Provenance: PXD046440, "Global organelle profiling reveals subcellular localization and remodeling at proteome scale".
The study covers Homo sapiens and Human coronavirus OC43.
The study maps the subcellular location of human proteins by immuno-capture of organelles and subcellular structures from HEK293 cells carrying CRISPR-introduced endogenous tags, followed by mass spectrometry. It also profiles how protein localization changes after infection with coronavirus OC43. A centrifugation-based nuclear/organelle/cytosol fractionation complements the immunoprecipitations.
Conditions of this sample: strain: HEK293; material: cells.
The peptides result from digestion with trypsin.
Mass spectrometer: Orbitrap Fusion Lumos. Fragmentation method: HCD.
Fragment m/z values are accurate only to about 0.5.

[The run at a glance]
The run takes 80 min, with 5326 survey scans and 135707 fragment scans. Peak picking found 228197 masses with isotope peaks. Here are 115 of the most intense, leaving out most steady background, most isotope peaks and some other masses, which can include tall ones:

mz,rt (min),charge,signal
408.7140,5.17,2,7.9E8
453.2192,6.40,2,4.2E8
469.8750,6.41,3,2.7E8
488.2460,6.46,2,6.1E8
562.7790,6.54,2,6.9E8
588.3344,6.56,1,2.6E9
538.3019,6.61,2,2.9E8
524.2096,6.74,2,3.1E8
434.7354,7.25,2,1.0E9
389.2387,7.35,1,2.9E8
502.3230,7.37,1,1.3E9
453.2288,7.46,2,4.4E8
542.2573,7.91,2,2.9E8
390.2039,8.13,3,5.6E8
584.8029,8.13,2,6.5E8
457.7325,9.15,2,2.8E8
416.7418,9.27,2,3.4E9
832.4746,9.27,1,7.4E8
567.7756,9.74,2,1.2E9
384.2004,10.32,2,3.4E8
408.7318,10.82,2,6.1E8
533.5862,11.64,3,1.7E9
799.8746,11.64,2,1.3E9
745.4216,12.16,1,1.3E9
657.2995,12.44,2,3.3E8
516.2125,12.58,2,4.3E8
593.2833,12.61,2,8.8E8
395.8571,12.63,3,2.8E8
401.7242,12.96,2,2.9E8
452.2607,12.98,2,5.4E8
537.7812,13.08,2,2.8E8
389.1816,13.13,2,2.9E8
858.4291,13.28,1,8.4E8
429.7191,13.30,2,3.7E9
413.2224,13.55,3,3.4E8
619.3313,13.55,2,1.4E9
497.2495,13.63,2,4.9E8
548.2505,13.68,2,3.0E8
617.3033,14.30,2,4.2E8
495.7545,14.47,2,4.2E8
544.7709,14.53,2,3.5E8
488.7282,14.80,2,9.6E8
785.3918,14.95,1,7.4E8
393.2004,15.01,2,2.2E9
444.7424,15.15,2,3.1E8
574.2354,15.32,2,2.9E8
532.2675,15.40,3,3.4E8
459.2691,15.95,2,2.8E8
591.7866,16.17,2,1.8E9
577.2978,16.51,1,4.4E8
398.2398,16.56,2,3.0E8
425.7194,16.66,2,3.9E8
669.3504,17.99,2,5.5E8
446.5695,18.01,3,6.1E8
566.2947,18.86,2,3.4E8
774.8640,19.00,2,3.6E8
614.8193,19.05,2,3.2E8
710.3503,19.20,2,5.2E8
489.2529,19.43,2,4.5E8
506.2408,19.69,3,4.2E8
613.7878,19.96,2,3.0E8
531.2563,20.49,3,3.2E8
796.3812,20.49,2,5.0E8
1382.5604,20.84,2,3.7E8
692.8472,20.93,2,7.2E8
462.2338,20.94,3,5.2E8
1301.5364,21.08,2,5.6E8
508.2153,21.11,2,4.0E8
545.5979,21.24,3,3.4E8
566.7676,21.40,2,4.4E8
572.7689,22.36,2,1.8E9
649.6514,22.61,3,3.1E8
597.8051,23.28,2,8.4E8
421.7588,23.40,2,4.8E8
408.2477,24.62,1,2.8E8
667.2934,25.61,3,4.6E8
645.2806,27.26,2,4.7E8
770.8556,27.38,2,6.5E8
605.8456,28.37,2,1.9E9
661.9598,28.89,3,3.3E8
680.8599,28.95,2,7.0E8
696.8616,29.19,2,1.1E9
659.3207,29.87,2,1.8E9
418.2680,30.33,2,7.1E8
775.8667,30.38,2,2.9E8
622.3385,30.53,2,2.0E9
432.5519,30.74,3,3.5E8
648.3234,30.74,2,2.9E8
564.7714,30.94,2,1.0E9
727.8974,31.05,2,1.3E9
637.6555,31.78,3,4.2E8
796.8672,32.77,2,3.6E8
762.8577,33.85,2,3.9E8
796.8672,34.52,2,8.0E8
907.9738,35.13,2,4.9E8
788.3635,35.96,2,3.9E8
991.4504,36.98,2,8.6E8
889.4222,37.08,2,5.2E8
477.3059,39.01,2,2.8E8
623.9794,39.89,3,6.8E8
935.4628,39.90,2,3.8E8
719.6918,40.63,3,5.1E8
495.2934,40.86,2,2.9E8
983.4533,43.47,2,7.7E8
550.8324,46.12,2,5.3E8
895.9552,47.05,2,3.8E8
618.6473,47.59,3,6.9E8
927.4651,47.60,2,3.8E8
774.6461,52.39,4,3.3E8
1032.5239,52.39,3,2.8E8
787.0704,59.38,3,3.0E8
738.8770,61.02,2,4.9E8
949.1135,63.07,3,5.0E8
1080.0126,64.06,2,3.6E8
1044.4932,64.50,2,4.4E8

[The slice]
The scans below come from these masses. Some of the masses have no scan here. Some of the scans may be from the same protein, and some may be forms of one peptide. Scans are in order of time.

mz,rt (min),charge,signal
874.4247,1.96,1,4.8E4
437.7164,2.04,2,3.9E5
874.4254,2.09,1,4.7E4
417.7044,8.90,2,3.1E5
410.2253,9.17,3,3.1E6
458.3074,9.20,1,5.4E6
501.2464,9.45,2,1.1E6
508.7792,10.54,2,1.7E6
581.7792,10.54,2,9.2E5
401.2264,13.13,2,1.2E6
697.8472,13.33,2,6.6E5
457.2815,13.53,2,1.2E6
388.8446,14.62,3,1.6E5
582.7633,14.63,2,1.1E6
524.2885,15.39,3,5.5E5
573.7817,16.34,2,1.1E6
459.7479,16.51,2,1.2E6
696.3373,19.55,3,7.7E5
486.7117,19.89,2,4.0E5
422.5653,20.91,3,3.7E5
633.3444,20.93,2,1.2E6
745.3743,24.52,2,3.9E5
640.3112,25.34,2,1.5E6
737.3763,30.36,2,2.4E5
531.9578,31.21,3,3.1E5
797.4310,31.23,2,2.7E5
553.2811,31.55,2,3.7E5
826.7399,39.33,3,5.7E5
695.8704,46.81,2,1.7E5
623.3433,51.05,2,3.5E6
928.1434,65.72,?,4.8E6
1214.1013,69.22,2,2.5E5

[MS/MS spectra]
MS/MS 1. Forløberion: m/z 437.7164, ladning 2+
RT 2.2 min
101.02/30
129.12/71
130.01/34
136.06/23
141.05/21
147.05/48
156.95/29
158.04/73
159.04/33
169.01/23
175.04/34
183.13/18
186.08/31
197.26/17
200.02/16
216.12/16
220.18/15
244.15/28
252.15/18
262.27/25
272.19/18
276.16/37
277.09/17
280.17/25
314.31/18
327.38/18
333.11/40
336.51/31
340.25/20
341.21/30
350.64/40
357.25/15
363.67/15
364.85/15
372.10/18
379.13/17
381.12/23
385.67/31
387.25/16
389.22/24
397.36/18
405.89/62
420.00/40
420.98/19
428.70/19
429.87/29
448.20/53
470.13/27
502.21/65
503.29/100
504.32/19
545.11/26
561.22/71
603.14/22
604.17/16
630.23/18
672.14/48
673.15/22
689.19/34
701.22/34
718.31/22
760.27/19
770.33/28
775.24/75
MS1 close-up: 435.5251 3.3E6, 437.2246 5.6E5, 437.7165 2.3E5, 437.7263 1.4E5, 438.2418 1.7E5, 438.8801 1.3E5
Best match: NAQLDADK (confidence 99%)
Protein: Centrosomal protein of 290 kDa (CEP290, O15078)
Peaks accounted for: {"129.12": "y1-H2O", "147.05": "y1", "158.04": "a2", "169.01": "b2-NH3", "186.08": "b2", "333.11": "y3", "428.70": "prec-H2O^2+", "448.20": "y4", "561.22": "y5", "689.19": "y6", "760.27": "y7"}

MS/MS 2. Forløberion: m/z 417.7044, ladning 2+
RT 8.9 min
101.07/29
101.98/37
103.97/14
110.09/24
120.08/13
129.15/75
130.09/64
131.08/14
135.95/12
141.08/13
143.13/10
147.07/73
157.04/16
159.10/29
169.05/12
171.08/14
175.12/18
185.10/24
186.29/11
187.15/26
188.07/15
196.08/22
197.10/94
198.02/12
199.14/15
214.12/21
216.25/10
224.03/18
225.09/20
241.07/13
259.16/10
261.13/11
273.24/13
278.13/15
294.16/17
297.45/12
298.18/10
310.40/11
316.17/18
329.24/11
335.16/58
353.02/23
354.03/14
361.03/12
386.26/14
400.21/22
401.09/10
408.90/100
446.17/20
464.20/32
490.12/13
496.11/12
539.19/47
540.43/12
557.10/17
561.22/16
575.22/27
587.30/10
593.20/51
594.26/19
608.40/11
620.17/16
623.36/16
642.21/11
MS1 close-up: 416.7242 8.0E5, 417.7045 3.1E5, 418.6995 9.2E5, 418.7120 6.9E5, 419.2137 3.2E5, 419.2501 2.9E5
Best match: QLEEGMK (confidence 99%)
Protein: Centrosomal protein of 290 kDa (CEP290, O15078)
Peaks accounted for: {"101.07": "a1", "103.97": "imm(M)", "129.15": "y1-H2O", "147.07": "y1", "214.12": "a2", "224.03": "b2-H2O", "225.09": "b2-NH3", "278.13": "y2", "335.16": "y3", "408.90": "prec-H2O^2+", "464.20": "y4", "539.19": "b5-H2O", "557.10": "b5", "593.20": "y5", "594.26": "y5 M+1"}

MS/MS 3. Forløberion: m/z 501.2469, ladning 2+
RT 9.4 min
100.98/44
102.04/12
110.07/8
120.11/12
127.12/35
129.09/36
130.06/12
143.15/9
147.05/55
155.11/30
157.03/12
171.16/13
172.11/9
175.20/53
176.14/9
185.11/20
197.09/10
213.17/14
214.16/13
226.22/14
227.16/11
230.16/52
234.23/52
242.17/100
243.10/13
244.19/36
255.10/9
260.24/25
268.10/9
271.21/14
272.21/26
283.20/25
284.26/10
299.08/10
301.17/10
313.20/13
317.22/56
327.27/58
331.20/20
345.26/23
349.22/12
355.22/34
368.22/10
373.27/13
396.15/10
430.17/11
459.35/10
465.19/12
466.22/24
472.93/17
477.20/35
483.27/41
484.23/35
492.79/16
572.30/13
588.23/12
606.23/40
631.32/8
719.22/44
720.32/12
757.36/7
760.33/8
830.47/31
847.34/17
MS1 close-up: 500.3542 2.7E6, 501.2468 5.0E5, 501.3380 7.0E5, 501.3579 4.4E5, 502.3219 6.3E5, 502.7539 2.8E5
Best match: GPQLEGADSK (confidence 99%)
Protein: Centrosomal protein of 290 kDa (CEP290, O15078)
Peaks accounted for: {"127.12": "a2", "129.09": "y1-H2O", "147.05": "y1", "155.11": "b2", "234.23": "y2", "255.10": "a3", "283.20": "b3", "331.20": "y3-H2O", "349.22": "y3", "368.22": "a4", "396.15": "b4", "472.93": "y9^2+", "477.20": "y5", "588.23": "y6-H2O", "606.23": "y6", "719.22": "y7", "720.32": "y7 M+1", "847.34": "y8"}

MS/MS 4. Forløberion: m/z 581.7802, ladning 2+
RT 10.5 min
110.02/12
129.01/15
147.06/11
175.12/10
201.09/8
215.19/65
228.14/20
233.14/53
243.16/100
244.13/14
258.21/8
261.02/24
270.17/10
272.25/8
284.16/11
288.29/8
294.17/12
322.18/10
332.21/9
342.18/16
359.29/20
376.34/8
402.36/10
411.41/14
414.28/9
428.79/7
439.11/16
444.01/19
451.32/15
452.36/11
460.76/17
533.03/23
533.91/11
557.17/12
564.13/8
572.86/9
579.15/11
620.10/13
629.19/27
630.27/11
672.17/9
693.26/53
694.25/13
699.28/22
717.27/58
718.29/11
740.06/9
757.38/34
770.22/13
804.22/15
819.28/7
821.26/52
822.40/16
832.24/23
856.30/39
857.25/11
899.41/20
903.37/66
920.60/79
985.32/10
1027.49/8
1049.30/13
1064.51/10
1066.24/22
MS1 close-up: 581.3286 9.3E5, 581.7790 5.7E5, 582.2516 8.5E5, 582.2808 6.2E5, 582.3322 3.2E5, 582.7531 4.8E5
Best match: IEVQNQEM[+15.9949]R (confidence 99%)
Protein: Centrosomal protein of 290 kDa (CEP290, O15078)
Peaks accounted for: {"175.12": "y1", "215.19": "a2", "243.16": "b2", "322.18": "y2", "342.18": "b3", "411.41": "y6^2+", "451.32": "y3", "460.76": "y7^2+", "572.86": "prec-H2O^2+", "579.15": "y4", "693.26": "y5", "694.25": "y5 M+1", "821.26": "y6", "822.40": "y6 M+1", "920.60": "y7", "1049.30": "y8"}

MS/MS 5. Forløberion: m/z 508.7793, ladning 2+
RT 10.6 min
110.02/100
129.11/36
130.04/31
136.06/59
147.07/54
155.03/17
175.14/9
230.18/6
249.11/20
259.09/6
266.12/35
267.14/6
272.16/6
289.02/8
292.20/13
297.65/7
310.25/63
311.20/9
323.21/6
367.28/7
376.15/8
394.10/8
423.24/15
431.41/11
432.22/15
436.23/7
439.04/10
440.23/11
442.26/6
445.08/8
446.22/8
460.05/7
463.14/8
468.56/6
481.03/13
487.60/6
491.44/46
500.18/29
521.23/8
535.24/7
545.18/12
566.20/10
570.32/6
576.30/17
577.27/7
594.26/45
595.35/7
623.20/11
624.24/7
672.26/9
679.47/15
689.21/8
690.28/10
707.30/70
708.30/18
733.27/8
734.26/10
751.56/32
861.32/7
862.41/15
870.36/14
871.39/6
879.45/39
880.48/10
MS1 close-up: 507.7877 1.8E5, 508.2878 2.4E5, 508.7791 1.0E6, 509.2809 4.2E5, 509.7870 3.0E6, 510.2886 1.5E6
Best match: HQQSLLYK (confidence 99%)
Protein: Centrosomal protein of 290 kDa (CEP290, O15078)
Peaks accounted for: {"129.11": "y1-H2O", "136.06": "imm(Y)", "147.07": "y1", "249.11": "b2-NH3", "266.12": "b2", "292.20": "y2-H2O", "297.65": "b5^2+", "310.25": "y2", "394.10": "b3", "423.24": "y3", "431.41": "y7-H2O^2+", "440.23": "y7^2+", "463.14": "b4-H2O", "576.30": "b5-H2O", "594.26": "b5", "595.35": "b5 M+1", "623.20": "y5", "690.28": "b6-NH3", "707.30": "b6", "708.30": "b6 M+1", "751.56": "y6", "862.41": "y7-NH3", "870.36": "b7", "871.39": "b7 M+1", "879.45": "y7", "880.48": "y7 M+1"}

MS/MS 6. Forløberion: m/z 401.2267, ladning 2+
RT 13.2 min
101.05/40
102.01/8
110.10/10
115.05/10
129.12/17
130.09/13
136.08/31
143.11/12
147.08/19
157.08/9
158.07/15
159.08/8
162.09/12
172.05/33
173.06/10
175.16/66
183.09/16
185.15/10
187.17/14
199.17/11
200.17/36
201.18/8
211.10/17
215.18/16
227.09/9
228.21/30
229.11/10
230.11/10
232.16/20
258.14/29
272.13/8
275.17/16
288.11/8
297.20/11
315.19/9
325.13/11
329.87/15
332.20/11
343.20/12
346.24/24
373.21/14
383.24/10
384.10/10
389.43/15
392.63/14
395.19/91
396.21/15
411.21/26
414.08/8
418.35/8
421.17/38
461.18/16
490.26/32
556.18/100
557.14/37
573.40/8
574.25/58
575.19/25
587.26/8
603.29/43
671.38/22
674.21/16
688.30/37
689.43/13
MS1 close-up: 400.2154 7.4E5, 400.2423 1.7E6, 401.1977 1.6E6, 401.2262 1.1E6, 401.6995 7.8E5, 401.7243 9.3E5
Best match: INLDAQK (confidence 95%)
Protein: Centrosomal protein of 290 kDa (CEP290, O15078)
Peaks accounted for: {"147.08": "y1", "200.17": "a2", "211.10": "b2-NH3", "228.21": "b2", "258.14": "y2-NH3", "275.17": "y2", "346.24": "y3", "461.18": "y4", "574.25": "y5", "575.19": "y5 M+1", "688.30": "y6", "689.43": "y6 M+1"}

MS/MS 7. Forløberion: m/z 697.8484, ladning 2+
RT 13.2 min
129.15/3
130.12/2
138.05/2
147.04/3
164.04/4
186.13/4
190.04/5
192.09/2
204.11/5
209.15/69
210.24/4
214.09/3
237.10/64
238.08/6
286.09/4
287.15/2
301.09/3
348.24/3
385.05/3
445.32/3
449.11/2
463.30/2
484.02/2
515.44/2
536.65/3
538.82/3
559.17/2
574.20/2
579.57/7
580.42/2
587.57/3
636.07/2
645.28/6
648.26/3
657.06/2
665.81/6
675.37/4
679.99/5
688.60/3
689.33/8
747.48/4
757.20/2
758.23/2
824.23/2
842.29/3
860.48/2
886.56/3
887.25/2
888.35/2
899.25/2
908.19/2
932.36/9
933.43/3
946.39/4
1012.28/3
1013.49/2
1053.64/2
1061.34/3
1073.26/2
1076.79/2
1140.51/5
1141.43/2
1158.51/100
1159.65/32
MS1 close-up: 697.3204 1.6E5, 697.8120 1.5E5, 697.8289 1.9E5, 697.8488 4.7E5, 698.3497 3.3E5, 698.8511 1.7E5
Best match: HVPEGAETEQGLK (confidence 95%); else HVPEGAETEQLGK (confidence 5%)
The order of two neighbouring residues is in doubt.
Protein: Centrosomal protein of 290 kDa (CEP290, O15078)
Peaks accounted for under the best match: {"129.15": "y1-H2O", "147.04": "y1", "209.15": "a2", "237.10": "b2", "463.30": "b4", "675.37": "y6", "932.36": "y9 or b9-H2O", "1140.51": "y11-H2O", "1158.51": "y11", "1159.65": "y11 M+1"}

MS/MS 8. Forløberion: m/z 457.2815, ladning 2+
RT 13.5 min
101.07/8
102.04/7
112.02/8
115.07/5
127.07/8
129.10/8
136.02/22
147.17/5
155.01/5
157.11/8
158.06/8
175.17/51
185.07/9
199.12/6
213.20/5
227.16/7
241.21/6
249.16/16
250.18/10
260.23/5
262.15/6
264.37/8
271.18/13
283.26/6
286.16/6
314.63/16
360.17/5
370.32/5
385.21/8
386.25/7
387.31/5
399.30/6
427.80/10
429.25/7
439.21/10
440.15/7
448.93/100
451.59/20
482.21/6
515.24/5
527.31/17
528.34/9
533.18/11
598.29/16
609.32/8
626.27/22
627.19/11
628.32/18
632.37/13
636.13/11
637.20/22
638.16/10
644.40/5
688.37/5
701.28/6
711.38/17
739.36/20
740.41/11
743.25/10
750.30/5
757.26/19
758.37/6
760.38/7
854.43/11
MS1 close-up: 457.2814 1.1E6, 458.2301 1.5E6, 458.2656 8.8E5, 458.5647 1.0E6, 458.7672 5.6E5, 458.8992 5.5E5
Best match: RELQVLR (confidence 99%)
Protein: Centrosomal protein of 290 kDa (CEP290, O15078)
Peaks accounted for: {"129.10": "a1", "157.11": "y1-H2O", "158.06": "y1-NH3", "175.17": "y1", "271.18": "y2-NH3", "286.16": "b2", "314.63": "y5^2+", "399.30": "b3", "515.24": "y4", "527.31": "b4", "609.32": "b5-NH3", "626.27": "b5", "627.19": "b5 M+1", "628.32": "y5", "739.36": "b6", "740.41": "b6 M+1", "757.26": "y6", "758.37": "y6 M+1"}

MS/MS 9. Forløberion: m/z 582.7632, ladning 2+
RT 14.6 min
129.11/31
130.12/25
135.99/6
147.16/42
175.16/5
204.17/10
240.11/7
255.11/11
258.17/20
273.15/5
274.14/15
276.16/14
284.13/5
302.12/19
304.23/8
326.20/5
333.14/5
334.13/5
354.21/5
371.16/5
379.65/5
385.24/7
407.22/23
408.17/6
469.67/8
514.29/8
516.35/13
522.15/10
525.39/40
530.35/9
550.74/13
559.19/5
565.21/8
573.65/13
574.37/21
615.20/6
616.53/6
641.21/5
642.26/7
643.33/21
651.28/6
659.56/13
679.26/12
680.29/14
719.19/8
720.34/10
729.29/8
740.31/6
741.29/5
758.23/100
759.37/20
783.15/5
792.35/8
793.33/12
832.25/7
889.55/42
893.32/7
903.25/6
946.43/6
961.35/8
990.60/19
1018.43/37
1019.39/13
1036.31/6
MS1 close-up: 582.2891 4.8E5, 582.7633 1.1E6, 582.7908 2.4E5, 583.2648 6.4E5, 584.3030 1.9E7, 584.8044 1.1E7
Best match: DRELEDMEK (confidence 99%)
Protein: Centrosomal protein of 290 kDa (CEP290, O15078)
Peaks accounted for: {"129.11": "y1-H2O", "147.16": "y1", "255.11": "b2-NH3", "258.17": "y2-H2O", "276.16": "y2", "326.20": "y5^2+", "407.22": "y3", "408.17": "y3 M+1", "514.29": "b4", "516.35": "y8-H2O^2+", "522.15": "y4", "525.39": "y8^2+", "573.65": "prec-H2O^2+", "643.33": "b5", "651.28": "y5", "740.31": "b6-H2O", "758.23": "b6", "759.37": "b6 M+1", "889.55": "b7", "893.32": "y7", "1018.43": "b8", "1019.39": "b8 M+1"}

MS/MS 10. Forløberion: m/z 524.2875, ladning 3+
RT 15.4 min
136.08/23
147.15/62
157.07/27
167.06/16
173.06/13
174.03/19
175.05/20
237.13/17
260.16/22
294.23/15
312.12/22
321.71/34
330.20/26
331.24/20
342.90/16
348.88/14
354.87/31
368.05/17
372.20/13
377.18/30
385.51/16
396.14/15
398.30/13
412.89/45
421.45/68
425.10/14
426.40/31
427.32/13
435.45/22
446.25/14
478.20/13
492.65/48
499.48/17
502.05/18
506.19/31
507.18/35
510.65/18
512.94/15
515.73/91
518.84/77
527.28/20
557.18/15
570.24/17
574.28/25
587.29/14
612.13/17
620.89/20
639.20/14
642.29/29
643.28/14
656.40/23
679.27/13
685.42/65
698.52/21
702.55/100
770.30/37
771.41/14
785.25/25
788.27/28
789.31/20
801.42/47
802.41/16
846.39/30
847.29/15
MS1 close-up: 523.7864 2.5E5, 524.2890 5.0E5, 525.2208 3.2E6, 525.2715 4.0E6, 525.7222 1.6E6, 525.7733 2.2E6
Best match: RKLEDQVQQDAIK (confidence 99%)
Protein: Centrosomal protein of 290 kDa (CEP290, O15078)
Peaks accounted for: {"147.15": "y1", "260.16": "y2", "321.71": "b5^2+", "398.30": "b3", "426.40": "b7-H2O^2+", "435.45": "b7^2+", "446.25": "y4", "499.48": "b8^2+", "527.28": "b4", "574.28": "y5", "587.29": "y10^2+", "620.89": "b10^2+", "642.29": "b5", "643.28": "b5 M+1", "656.40": "b11^2+", "702.55": "y6", "770.30": "b6", "771.41": "b6 M+1", "801.42": "y7", "802.41": "y7 M+1"}

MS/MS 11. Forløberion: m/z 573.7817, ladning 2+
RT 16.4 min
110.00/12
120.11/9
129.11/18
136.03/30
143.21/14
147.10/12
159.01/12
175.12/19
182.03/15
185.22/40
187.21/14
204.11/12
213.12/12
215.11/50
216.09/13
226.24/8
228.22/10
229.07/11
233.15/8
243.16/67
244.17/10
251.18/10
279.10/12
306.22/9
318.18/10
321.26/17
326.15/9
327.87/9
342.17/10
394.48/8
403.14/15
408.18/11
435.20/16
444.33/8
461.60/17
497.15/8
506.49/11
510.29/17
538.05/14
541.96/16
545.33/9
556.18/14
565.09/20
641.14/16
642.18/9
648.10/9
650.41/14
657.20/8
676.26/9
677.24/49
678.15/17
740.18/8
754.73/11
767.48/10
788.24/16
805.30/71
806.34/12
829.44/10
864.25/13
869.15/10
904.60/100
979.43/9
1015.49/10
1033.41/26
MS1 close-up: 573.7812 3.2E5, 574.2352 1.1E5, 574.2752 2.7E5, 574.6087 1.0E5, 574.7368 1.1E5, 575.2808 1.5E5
Compared with scan 4, this peptide measures about 16.00 Da lighter. The peaks in common include that scan's b2, b3 and y1. Moved by the same mass, divided by the ion's charge: scan 4's y2 to 306.22, y3 to 435.20, y5 to 677.24, y6 to 805.30, y6^2+ to 403.14.
Best match: IEVQNQEMR (confidence 99%)
Protein: Centrosomal protein of 290 kDa (CEP290, O15078)
Peaks accounted for: {"175.12": "y1", "215.11": "a2", "243.16": "b2", "306.22": "y2", "342.17": "b3", "403.14": "y6^2+", "435.20": "y3", "565.09": "prec-H2O^2+", "677.24": "y5", "678.15": "y5 M+1", "805.30": "y6", "806.34": "y6 M+1", "904.60": "y7", "1015.49": "y8-H2O", "1033.41": "y8"}

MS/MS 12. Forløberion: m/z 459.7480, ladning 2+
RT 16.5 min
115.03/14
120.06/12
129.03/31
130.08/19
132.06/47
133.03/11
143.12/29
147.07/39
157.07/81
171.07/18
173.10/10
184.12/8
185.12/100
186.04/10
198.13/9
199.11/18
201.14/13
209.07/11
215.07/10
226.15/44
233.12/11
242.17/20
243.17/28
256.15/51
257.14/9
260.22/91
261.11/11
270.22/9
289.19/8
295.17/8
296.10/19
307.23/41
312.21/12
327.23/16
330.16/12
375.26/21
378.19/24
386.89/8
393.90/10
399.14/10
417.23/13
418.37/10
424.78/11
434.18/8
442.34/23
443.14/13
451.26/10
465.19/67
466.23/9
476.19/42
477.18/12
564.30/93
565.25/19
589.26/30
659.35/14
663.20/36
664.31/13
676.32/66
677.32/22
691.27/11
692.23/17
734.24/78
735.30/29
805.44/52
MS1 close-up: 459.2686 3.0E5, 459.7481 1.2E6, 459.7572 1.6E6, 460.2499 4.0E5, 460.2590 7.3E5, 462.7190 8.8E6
Best match: NQSITDLK (confidence 99%)
Protein: Centrosomal protein of 290 kDa (CEP290, O15078)
Peaks accounted for: {"129.03": "y1-H2O", "147.07": "y1", "215.07": "a2", "242.17": "y2-H2O", "243.17": "b2", "260.22": "y2", "295.17": "y5^2+", "312.21": "b3-H2O", "330.16": "b3", "375.26": "y3", "476.19": "y4", "477.18": "y4 M+1", "589.26": "y5", "659.35": "b6 or y6-NH3", "676.32": "y6", "677.32": "y6 M+1"}

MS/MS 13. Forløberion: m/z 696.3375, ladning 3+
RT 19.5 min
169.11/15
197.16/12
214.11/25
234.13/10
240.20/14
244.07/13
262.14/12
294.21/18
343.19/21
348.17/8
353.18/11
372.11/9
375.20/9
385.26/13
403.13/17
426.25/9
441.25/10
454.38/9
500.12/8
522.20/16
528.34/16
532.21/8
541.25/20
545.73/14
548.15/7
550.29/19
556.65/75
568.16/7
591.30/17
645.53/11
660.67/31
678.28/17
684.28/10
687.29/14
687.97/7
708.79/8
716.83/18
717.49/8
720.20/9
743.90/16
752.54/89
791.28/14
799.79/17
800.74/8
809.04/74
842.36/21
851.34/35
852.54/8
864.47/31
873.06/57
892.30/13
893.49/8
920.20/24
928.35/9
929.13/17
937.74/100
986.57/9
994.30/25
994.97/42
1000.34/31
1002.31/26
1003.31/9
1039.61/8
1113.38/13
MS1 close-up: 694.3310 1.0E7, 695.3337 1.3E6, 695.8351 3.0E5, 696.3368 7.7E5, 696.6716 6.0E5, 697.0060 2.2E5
Best match: VNEQLALRNEEAENENSK (confidence 99%)
Protein: Centrosomal protein of 290 kDa (CEP290, O15078)
Peaks accounted for: {"197.16": "b2-NH3", "214.11": "b2", "234.13": "y2", "343.19": "b3", "348.17": "y3", "591.30": "y5", "660.67": "y11^2+", "684.28": "b12^2+", "716.83": "y12^2+", "720.20": "y6", "752.54": "y13^2+", "791.28": "y7", "809.04": "y14^2+", "873.06": "y15^2+", "920.20": "y8", "937.74": "y16^2+"}

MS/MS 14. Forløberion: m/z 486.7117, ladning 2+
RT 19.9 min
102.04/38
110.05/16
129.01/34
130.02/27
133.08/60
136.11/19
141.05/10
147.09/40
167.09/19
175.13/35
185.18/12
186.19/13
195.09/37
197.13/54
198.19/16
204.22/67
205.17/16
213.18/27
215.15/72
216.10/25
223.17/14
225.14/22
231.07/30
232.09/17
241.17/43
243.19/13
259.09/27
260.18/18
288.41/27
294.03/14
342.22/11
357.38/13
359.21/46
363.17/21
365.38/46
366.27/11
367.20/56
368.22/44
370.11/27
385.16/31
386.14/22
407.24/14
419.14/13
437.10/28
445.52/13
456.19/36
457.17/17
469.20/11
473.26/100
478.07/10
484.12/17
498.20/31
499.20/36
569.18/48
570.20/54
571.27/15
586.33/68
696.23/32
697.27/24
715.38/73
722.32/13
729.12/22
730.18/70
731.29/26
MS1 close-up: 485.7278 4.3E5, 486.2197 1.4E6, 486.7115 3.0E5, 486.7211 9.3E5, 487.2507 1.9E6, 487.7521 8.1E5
Best match: EM[+15.9949]C[+57.0215]EFLK (confidence 90%)
Protein: Centrosomal protein of 290 kDa (CEP290, O15078)
Peaks accounted for: {"102.04": "a1", "129.01": "y1-H2O", "147.09": "y1", "243.19": "y2-NH3", "259.09": "b2-H2O", "407.24": "y3", "419.14": "b3-H2O", "437.10": "b3", "696.23": "y5"}

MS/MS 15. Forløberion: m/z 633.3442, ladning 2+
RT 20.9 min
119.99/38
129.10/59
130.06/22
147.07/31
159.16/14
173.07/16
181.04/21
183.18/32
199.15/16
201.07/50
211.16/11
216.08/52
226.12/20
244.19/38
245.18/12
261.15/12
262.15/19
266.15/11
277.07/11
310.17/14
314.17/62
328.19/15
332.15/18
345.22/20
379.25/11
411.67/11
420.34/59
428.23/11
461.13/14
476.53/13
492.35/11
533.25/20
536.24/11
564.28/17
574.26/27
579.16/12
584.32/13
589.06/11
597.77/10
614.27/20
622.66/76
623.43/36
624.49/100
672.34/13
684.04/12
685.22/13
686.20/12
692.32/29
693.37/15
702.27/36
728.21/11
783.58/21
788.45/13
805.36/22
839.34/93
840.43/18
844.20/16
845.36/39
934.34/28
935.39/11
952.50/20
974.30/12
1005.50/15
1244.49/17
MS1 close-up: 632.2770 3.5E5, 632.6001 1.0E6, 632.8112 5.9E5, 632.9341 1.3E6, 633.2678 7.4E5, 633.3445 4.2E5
Best match: AELIHQIEANK (confidence 99%)
Protein: Centrosomal protein of 290 kDa (CEP290, O15078)
Peaks accounted for: {"129.10": "y1-H2O", "147.07": "y1", "173.07": "a2", "201.07": "b2", "261.15": "y2", "314.17": "b3 or y3-H2O", "332.15": "y3", "420.34": "y7^2+", "461.13": "y4", "533.25": "y9^2+", "536.24": "a5", "564.28": "b5", "574.26": "y5", "597.77": "y10^2+", "624.49": "prec-H2O^2+", "692.32": "b6", "693.37": "b6 M+1", "702.27": "y6", "788.45": "b7-NH3", "805.36": "b7", "839.34": "y7", "840.43": "y7 M+1", "952.50": "y8", "1005.50": "b9"}

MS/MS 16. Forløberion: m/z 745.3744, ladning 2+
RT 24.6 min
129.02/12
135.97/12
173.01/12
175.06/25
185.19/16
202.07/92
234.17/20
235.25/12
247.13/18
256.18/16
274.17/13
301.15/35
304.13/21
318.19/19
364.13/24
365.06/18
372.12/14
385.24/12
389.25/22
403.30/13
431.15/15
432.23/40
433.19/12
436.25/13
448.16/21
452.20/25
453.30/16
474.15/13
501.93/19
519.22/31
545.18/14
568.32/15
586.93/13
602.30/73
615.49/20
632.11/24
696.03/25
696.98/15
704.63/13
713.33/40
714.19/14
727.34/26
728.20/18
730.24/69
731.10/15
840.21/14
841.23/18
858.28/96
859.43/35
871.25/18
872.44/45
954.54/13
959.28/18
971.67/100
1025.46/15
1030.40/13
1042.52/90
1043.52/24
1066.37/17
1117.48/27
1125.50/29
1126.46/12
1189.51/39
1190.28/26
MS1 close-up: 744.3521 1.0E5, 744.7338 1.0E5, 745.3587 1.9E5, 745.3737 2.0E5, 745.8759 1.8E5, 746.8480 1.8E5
Best match: SNVM[+15.9949]ALQQGIQER (confidence 99%)
Protein: Centrosomal protein of 290 kDa (CEP290, O15078)
Peaks accounted for: {"175.06": "y1", "202.07": "b2", "301.15": "b3", "304.13": "y2", "431.15": "b4-NH3", "432.23": "y3", "433.19": "y3 M+1", "448.16": "b4", "519.22": "b5", "545.18": "y4", "602.30": "y5", "713.33": "y6-NH3", "714.19": "y6-NH3 M+1", "730.24": "y6", "731.10": "y6 M+1", "858.28": "y7", "859.43": "y7 M+1", "971.67": "y8", "1025.46": "y9-NH3", "1042.52": "y9", "1043.52": "y9 M+1", "1189.51": "y10"}

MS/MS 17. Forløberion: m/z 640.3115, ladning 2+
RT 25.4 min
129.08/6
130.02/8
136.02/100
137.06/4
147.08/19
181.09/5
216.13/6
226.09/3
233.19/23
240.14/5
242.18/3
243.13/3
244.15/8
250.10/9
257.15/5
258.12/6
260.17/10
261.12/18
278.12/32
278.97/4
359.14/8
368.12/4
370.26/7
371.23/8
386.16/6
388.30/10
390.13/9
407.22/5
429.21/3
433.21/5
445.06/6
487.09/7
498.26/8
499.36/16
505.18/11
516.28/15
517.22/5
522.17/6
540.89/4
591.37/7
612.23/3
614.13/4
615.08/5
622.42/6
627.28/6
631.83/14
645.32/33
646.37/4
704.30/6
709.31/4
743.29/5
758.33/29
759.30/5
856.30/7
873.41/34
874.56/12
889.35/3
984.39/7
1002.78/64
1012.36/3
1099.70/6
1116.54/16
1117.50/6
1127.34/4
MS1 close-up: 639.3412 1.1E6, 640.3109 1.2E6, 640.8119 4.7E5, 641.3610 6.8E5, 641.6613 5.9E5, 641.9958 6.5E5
Best match: YNEDLEQQIK (confidence 99%)
Protein: Centrosomal protein of 290 kDa (CEP290, O15078)
Peaks accounted for: {"129.08": "y1-H2O", "130.02": "y1-NH3", "147.08": "y1", "242.18": "y2-H2O", "243.13": "y2-NH3", "250.10": "a2", "260.17": "y2", "261.12": "b2-NH3", "278.12": "b2", "370.26": "y3-H2O", "371.23": "y3-NH3", "388.30": "y3", "390.13": "b3-NH3", "407.22": "b3", "498.26": "y4-H2O", "499.36": "y4-NH3", "505.18": "b4-NH3", "516.28": "y4", "517.22": "y4 M+1", "522.17": "b4", "627.28": "y5-H2O", "645.32": "y5", "646.37": "y5 M+1", "758.33": "y6", "759.30": "y6 M+1", "873.41": "y7", "874.56": "y7 M+1", "984.39": "y8-H2O", "1116.54": "y9", "1117.50": "y9 M+1"}

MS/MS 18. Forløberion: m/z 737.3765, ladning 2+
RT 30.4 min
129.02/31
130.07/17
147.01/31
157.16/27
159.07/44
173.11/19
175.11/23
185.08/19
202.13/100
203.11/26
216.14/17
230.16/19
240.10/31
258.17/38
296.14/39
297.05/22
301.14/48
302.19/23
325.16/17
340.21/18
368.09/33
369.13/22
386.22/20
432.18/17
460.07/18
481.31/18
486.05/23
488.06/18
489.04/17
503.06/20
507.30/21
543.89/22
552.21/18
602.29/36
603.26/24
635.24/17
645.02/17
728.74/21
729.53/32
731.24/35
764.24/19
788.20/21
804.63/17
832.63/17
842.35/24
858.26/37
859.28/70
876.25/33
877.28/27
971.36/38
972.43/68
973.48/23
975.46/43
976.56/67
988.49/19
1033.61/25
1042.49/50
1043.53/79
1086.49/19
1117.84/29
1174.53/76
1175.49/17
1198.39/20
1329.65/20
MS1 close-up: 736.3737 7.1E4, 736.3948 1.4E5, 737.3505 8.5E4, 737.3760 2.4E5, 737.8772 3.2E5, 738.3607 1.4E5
Against scan 16, the neutral mass is about 16.00 Da lighter. Recurring here: that scan's b2, b3, y1, y5, y7, y8 and y9. Shifted by that mass: scan 16's b5 to 503.06.
Best match: SNVMALQQGIQER (confidence 99%)
Protein: Centrosomal protein of 290 kDa (CEP290, O15078)
Peaks accounted for: {"157.16": "y1-H2O", "175.11": "y1", "185.08": "b2-NH3", "202.13": "b2", "301.14": "b3", "432.18": "b4 or y3", "486.05": "b5-NH3 or y8^2+", "503.06": "b5", "602.29": "y5", "858.26": "y7", "971.36": "y8", "1042.49": "y9"}

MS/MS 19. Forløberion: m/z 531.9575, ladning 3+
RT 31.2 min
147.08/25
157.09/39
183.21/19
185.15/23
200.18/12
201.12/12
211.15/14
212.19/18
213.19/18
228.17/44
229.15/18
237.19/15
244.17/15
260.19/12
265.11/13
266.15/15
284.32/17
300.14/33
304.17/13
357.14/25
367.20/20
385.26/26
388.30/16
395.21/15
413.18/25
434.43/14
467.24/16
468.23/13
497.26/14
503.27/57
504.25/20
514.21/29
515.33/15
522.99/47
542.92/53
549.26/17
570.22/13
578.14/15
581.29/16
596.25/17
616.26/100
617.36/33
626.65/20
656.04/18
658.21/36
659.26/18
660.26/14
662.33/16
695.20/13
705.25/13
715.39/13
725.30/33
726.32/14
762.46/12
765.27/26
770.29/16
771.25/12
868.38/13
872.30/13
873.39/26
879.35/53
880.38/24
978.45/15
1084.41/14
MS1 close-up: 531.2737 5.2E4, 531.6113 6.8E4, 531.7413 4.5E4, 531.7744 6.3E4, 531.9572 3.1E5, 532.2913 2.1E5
Best match: AIVHQTDNVIDQLK (confidence 99%)
Protein: Centrosomal protein of 290 kDa (CEP290, O15078)
Peaks accounted for: {"147.08": "y1", "157.09": "a2", "185.15": "b2", "211.15": "b4^2+", "260.19": "y2", "266.15": "b3-H2O", "388.30": "y3", "503.27": "y4", "504.25": "y4 M+1", "522.99": "y9^2+", "549.26": "b5", "616.26": "y5", "617.36": "y5 M+1", "656.04": "y11^2+", "705.25": "y12^2+", "715.39": "y6", "765.27": "b7", "879.35": "b8", "880.38": "b8 M+1", "978.45": "b9"}

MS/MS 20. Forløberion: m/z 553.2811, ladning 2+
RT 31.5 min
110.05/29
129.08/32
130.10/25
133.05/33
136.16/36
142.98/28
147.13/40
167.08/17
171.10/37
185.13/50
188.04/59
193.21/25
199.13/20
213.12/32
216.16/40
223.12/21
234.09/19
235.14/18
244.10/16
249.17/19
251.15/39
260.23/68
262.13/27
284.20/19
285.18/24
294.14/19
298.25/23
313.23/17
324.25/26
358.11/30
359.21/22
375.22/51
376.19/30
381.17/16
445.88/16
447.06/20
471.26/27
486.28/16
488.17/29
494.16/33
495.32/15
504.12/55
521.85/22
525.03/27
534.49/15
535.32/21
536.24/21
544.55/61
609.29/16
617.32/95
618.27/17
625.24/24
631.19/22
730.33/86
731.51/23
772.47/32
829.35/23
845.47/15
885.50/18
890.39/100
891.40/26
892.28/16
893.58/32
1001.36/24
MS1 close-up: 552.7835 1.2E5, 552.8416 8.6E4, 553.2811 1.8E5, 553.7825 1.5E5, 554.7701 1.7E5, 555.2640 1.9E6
Best match: NTC[+57.0215]IIEDLK (confidence 99%)
Protein: Centrosomal protein of 290 kDa (CEP290, O15078)
Peaks accounted for: {"129.08": "y1-H2O", "147.13": "y1", "188.04": "a2", "199.13": "b2-NH3", "216.16": "b2", "260.23": "y2", "358.11": "b3-H2O or y3-NH3", "375.22": "y3", "445.88": "y7^2+", "471.26": "b4-H2O", "486.28": "y4-H2O", "504.12": "y4", "544.55": "prec-H2O^2+", "617.32": "y5", "618.27": "y5 M+1", "730.33": "y6", "731.51": "y6 M+1", "829.35": "b7-NH3", "890.39": "y7", "891.40": "y7 M+1"}

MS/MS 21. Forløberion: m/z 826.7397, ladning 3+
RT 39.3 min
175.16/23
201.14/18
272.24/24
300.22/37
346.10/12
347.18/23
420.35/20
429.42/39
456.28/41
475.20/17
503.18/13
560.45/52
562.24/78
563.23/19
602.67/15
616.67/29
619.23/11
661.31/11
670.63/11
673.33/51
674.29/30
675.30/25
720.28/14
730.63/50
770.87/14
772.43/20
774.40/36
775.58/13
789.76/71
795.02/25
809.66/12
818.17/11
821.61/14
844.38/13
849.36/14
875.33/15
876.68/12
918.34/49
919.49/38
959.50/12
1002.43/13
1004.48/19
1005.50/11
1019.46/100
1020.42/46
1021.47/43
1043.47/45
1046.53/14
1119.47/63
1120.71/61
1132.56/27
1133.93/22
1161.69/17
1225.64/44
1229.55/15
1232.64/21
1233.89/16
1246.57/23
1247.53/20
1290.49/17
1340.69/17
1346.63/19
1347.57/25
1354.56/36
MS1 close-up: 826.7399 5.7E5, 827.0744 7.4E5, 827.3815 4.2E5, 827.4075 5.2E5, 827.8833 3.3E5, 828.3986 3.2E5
Best match: RSATSGLTTEDLNLTENISQGDR (confidence 99%)
Protein: Centrosomal protein of 290 kDa (CEP290, O15078)
Peaks accounted for: {"175.16": "y1", "347.18": "y3", "475.20": "y4", "503.18": "b5", "560.45": "b11^2+", "562.24": "y5", "563.23": "y5 M+1", "616.67": "b12^2+", "673.33": "b7", "675.30": "y6", "730.63": "b14^2+", "774.40": "b8", "775.58": "b8 M+1", "875.33": "b9", "918.34": "y8", "1002.43": "y9-NH3 or b19^2+", "1004.48": "b10", "1005.50": "b10 M+1", "1019.46": "y9", "1020.42": "y9 M+1", "1119.47": "b11", "1132.56": "y10", "1161.69": "y22^2+", "1229.55": "y11-NH3", "1232.64": "b12", "1246.57": "y11", "1247.53": "y11 M+1", "1346.63": "b13"}

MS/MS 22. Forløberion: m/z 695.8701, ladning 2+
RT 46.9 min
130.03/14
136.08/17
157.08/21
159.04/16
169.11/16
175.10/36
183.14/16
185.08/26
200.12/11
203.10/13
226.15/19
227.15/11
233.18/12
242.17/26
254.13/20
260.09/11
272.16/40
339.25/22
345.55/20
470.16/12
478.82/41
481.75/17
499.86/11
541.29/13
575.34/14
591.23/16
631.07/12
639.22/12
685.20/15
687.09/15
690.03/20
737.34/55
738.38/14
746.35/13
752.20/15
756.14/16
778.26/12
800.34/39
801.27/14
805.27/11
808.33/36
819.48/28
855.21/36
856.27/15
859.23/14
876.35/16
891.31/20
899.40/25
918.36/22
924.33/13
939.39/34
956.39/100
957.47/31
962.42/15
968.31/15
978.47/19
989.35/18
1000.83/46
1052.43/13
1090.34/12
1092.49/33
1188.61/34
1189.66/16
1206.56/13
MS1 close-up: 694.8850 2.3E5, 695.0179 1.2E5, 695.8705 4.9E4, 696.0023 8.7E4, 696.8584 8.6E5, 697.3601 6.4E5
Best match: TTGMTVDQVLGIR (confidence 95%)
Protein: Centrosomal protein of 290 kDa (CEP290, O15078)
Peaks accounted for: {"157.08": "y1-H2O", "175.10": "y1 or a2", "185.08": "b2-H2O", "203.10": "b2", "242.17": "b3-H2O", "260.09": "b3", "591.23": "b6", "685.20": "y6", "687.09": "prec-H2O^2+", "800.34": "y7", "801.27": "y7 M+1", "899.40": "y8", "1000.83": "y9", "1188.61": "y11", "1189.66": "y11 M+1"}

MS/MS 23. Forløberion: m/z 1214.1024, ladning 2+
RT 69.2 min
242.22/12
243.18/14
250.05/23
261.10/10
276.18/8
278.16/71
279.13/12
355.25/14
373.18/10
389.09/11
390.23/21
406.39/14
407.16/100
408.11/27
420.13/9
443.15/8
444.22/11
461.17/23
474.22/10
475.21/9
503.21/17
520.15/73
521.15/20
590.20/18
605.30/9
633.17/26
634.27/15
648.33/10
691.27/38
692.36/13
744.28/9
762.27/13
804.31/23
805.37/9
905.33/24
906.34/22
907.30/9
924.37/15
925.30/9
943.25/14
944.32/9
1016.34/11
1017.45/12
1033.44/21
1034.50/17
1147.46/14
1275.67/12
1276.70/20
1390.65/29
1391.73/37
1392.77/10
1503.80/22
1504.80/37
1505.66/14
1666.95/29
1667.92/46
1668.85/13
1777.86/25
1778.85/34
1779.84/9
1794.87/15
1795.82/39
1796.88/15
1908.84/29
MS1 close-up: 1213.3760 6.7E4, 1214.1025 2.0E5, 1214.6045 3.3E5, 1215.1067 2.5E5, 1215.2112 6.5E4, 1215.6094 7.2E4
Best match: NYELIQYLDEIQTLTEANEK (confidence 99%)
Protein: Centrosomal protein of 290 kDa (CEP290, O15078)
Peaks accounted for: {"250.05": "a2", "261.10": "b2-NH3", "276.18": "y2", "278.16": "b2", "373.18": "y3-NH3", "389.09": "b3-H2O", "390.23": "y3", "407.16": "b3", "408.11": "b3 M+1", "443.15": "y4-H2O", "444.22": "y4-NH3", "461.17": "y4", "503.21": "b4-NH3", "520.15": "b4", "521.15": "b4 M+1", "590.20": "y5", "605.30": "a5", "633.17": "b5", "691.27": "y6", "692.36": "y6 M+1", "744.28": "b6-NH3", "804.31": "y7", "805.37": "y7 M+1", "905.33": "y8", "924.37": "b7", "925.30": "b7 M+1", "1016.34": "y9-NH3", "1033.44": "y9", "1034.50": "y9 M+1", "1275.67": "y11", "1390.65": "y12", "1503.80": "y13", "1504.80": "b12-H2O", "1666.95": "y14", "1777.86": "y15-NH3", "1794.87": "y15"}

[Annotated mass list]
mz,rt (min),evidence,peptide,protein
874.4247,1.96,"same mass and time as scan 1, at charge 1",NAQLDADK,CEP290
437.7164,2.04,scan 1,NAQLDADK,CEP290
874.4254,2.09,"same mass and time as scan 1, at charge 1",NAQLDADK,CEP290
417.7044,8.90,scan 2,QLEEGMK,CEP290
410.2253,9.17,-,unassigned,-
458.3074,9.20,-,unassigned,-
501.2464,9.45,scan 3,GPQLEGADSK,CEP290
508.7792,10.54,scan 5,HQQSLLYK,CEP290
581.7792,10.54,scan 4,IEVQNQEM[+15.9949]R,CEP290
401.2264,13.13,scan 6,INLDAQK,CEP290
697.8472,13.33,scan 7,HVPEGAETEQGLK,CEP290
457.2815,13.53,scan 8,RELQVLR,CEP290
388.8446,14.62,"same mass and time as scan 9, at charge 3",DRELEDMEK,CEP290
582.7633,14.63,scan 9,DRELEDMEK,CEP290
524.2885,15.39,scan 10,RKLEDQVQQDAIK,CEP290
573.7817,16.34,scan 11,IEVQNQEMR,CEP290
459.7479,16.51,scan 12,NQSITDLK,CEP290
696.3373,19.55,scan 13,VNEQLALRNEEAENENSK,CEP290
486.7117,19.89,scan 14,EM[+15.9949]C[+57.0215]EFLK,CEP290
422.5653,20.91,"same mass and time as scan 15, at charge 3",AELIHQIEANK,CEP290
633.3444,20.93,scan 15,AELIHQIEANK,CEP290
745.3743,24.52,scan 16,SNVM[+15.9949]ALQQGIQER,CEP290
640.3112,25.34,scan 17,YNEDLEQQIK,CEP290
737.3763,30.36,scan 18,SNVMALQQGIQER,CEP290
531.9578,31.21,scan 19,AIVHQTDNVIDQLK,CEP290
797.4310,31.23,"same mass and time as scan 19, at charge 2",AIVHQTDNVIDQLK,CEP290
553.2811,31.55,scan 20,NTC[+57.0215]IIEDLK,CEP290
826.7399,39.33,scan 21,RSATSGLTTEDLNLTENISQGDR,CEP290
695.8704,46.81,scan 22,TTGMTVDQVLGIR,CEP290
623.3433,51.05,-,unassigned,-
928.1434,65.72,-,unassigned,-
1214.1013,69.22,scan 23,NYELIQYLDEIQTLTEANEK,CEP290

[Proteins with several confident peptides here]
- Scans 1, 2, 3, 4, 5, 6, 7, 8, 9, 10, 11, 12, 13, 14, 15, 16, 17, 18, 19, 20, 21, 22 and 23: 21 peptides of Centrosomal protein of 290 kDa (CEP290, O15078). These scans cover residues 128-136, 144-161, 212-240, 262-275, 340-360, 381-389, 566-588, 646-652, 817-824, 845-857, 1107-1113, 1966-1978, 2098-2104, 2255-2264, 2290-2297, 2313-2322, 2326-2345 and 2356-2366 of its 2479 residues.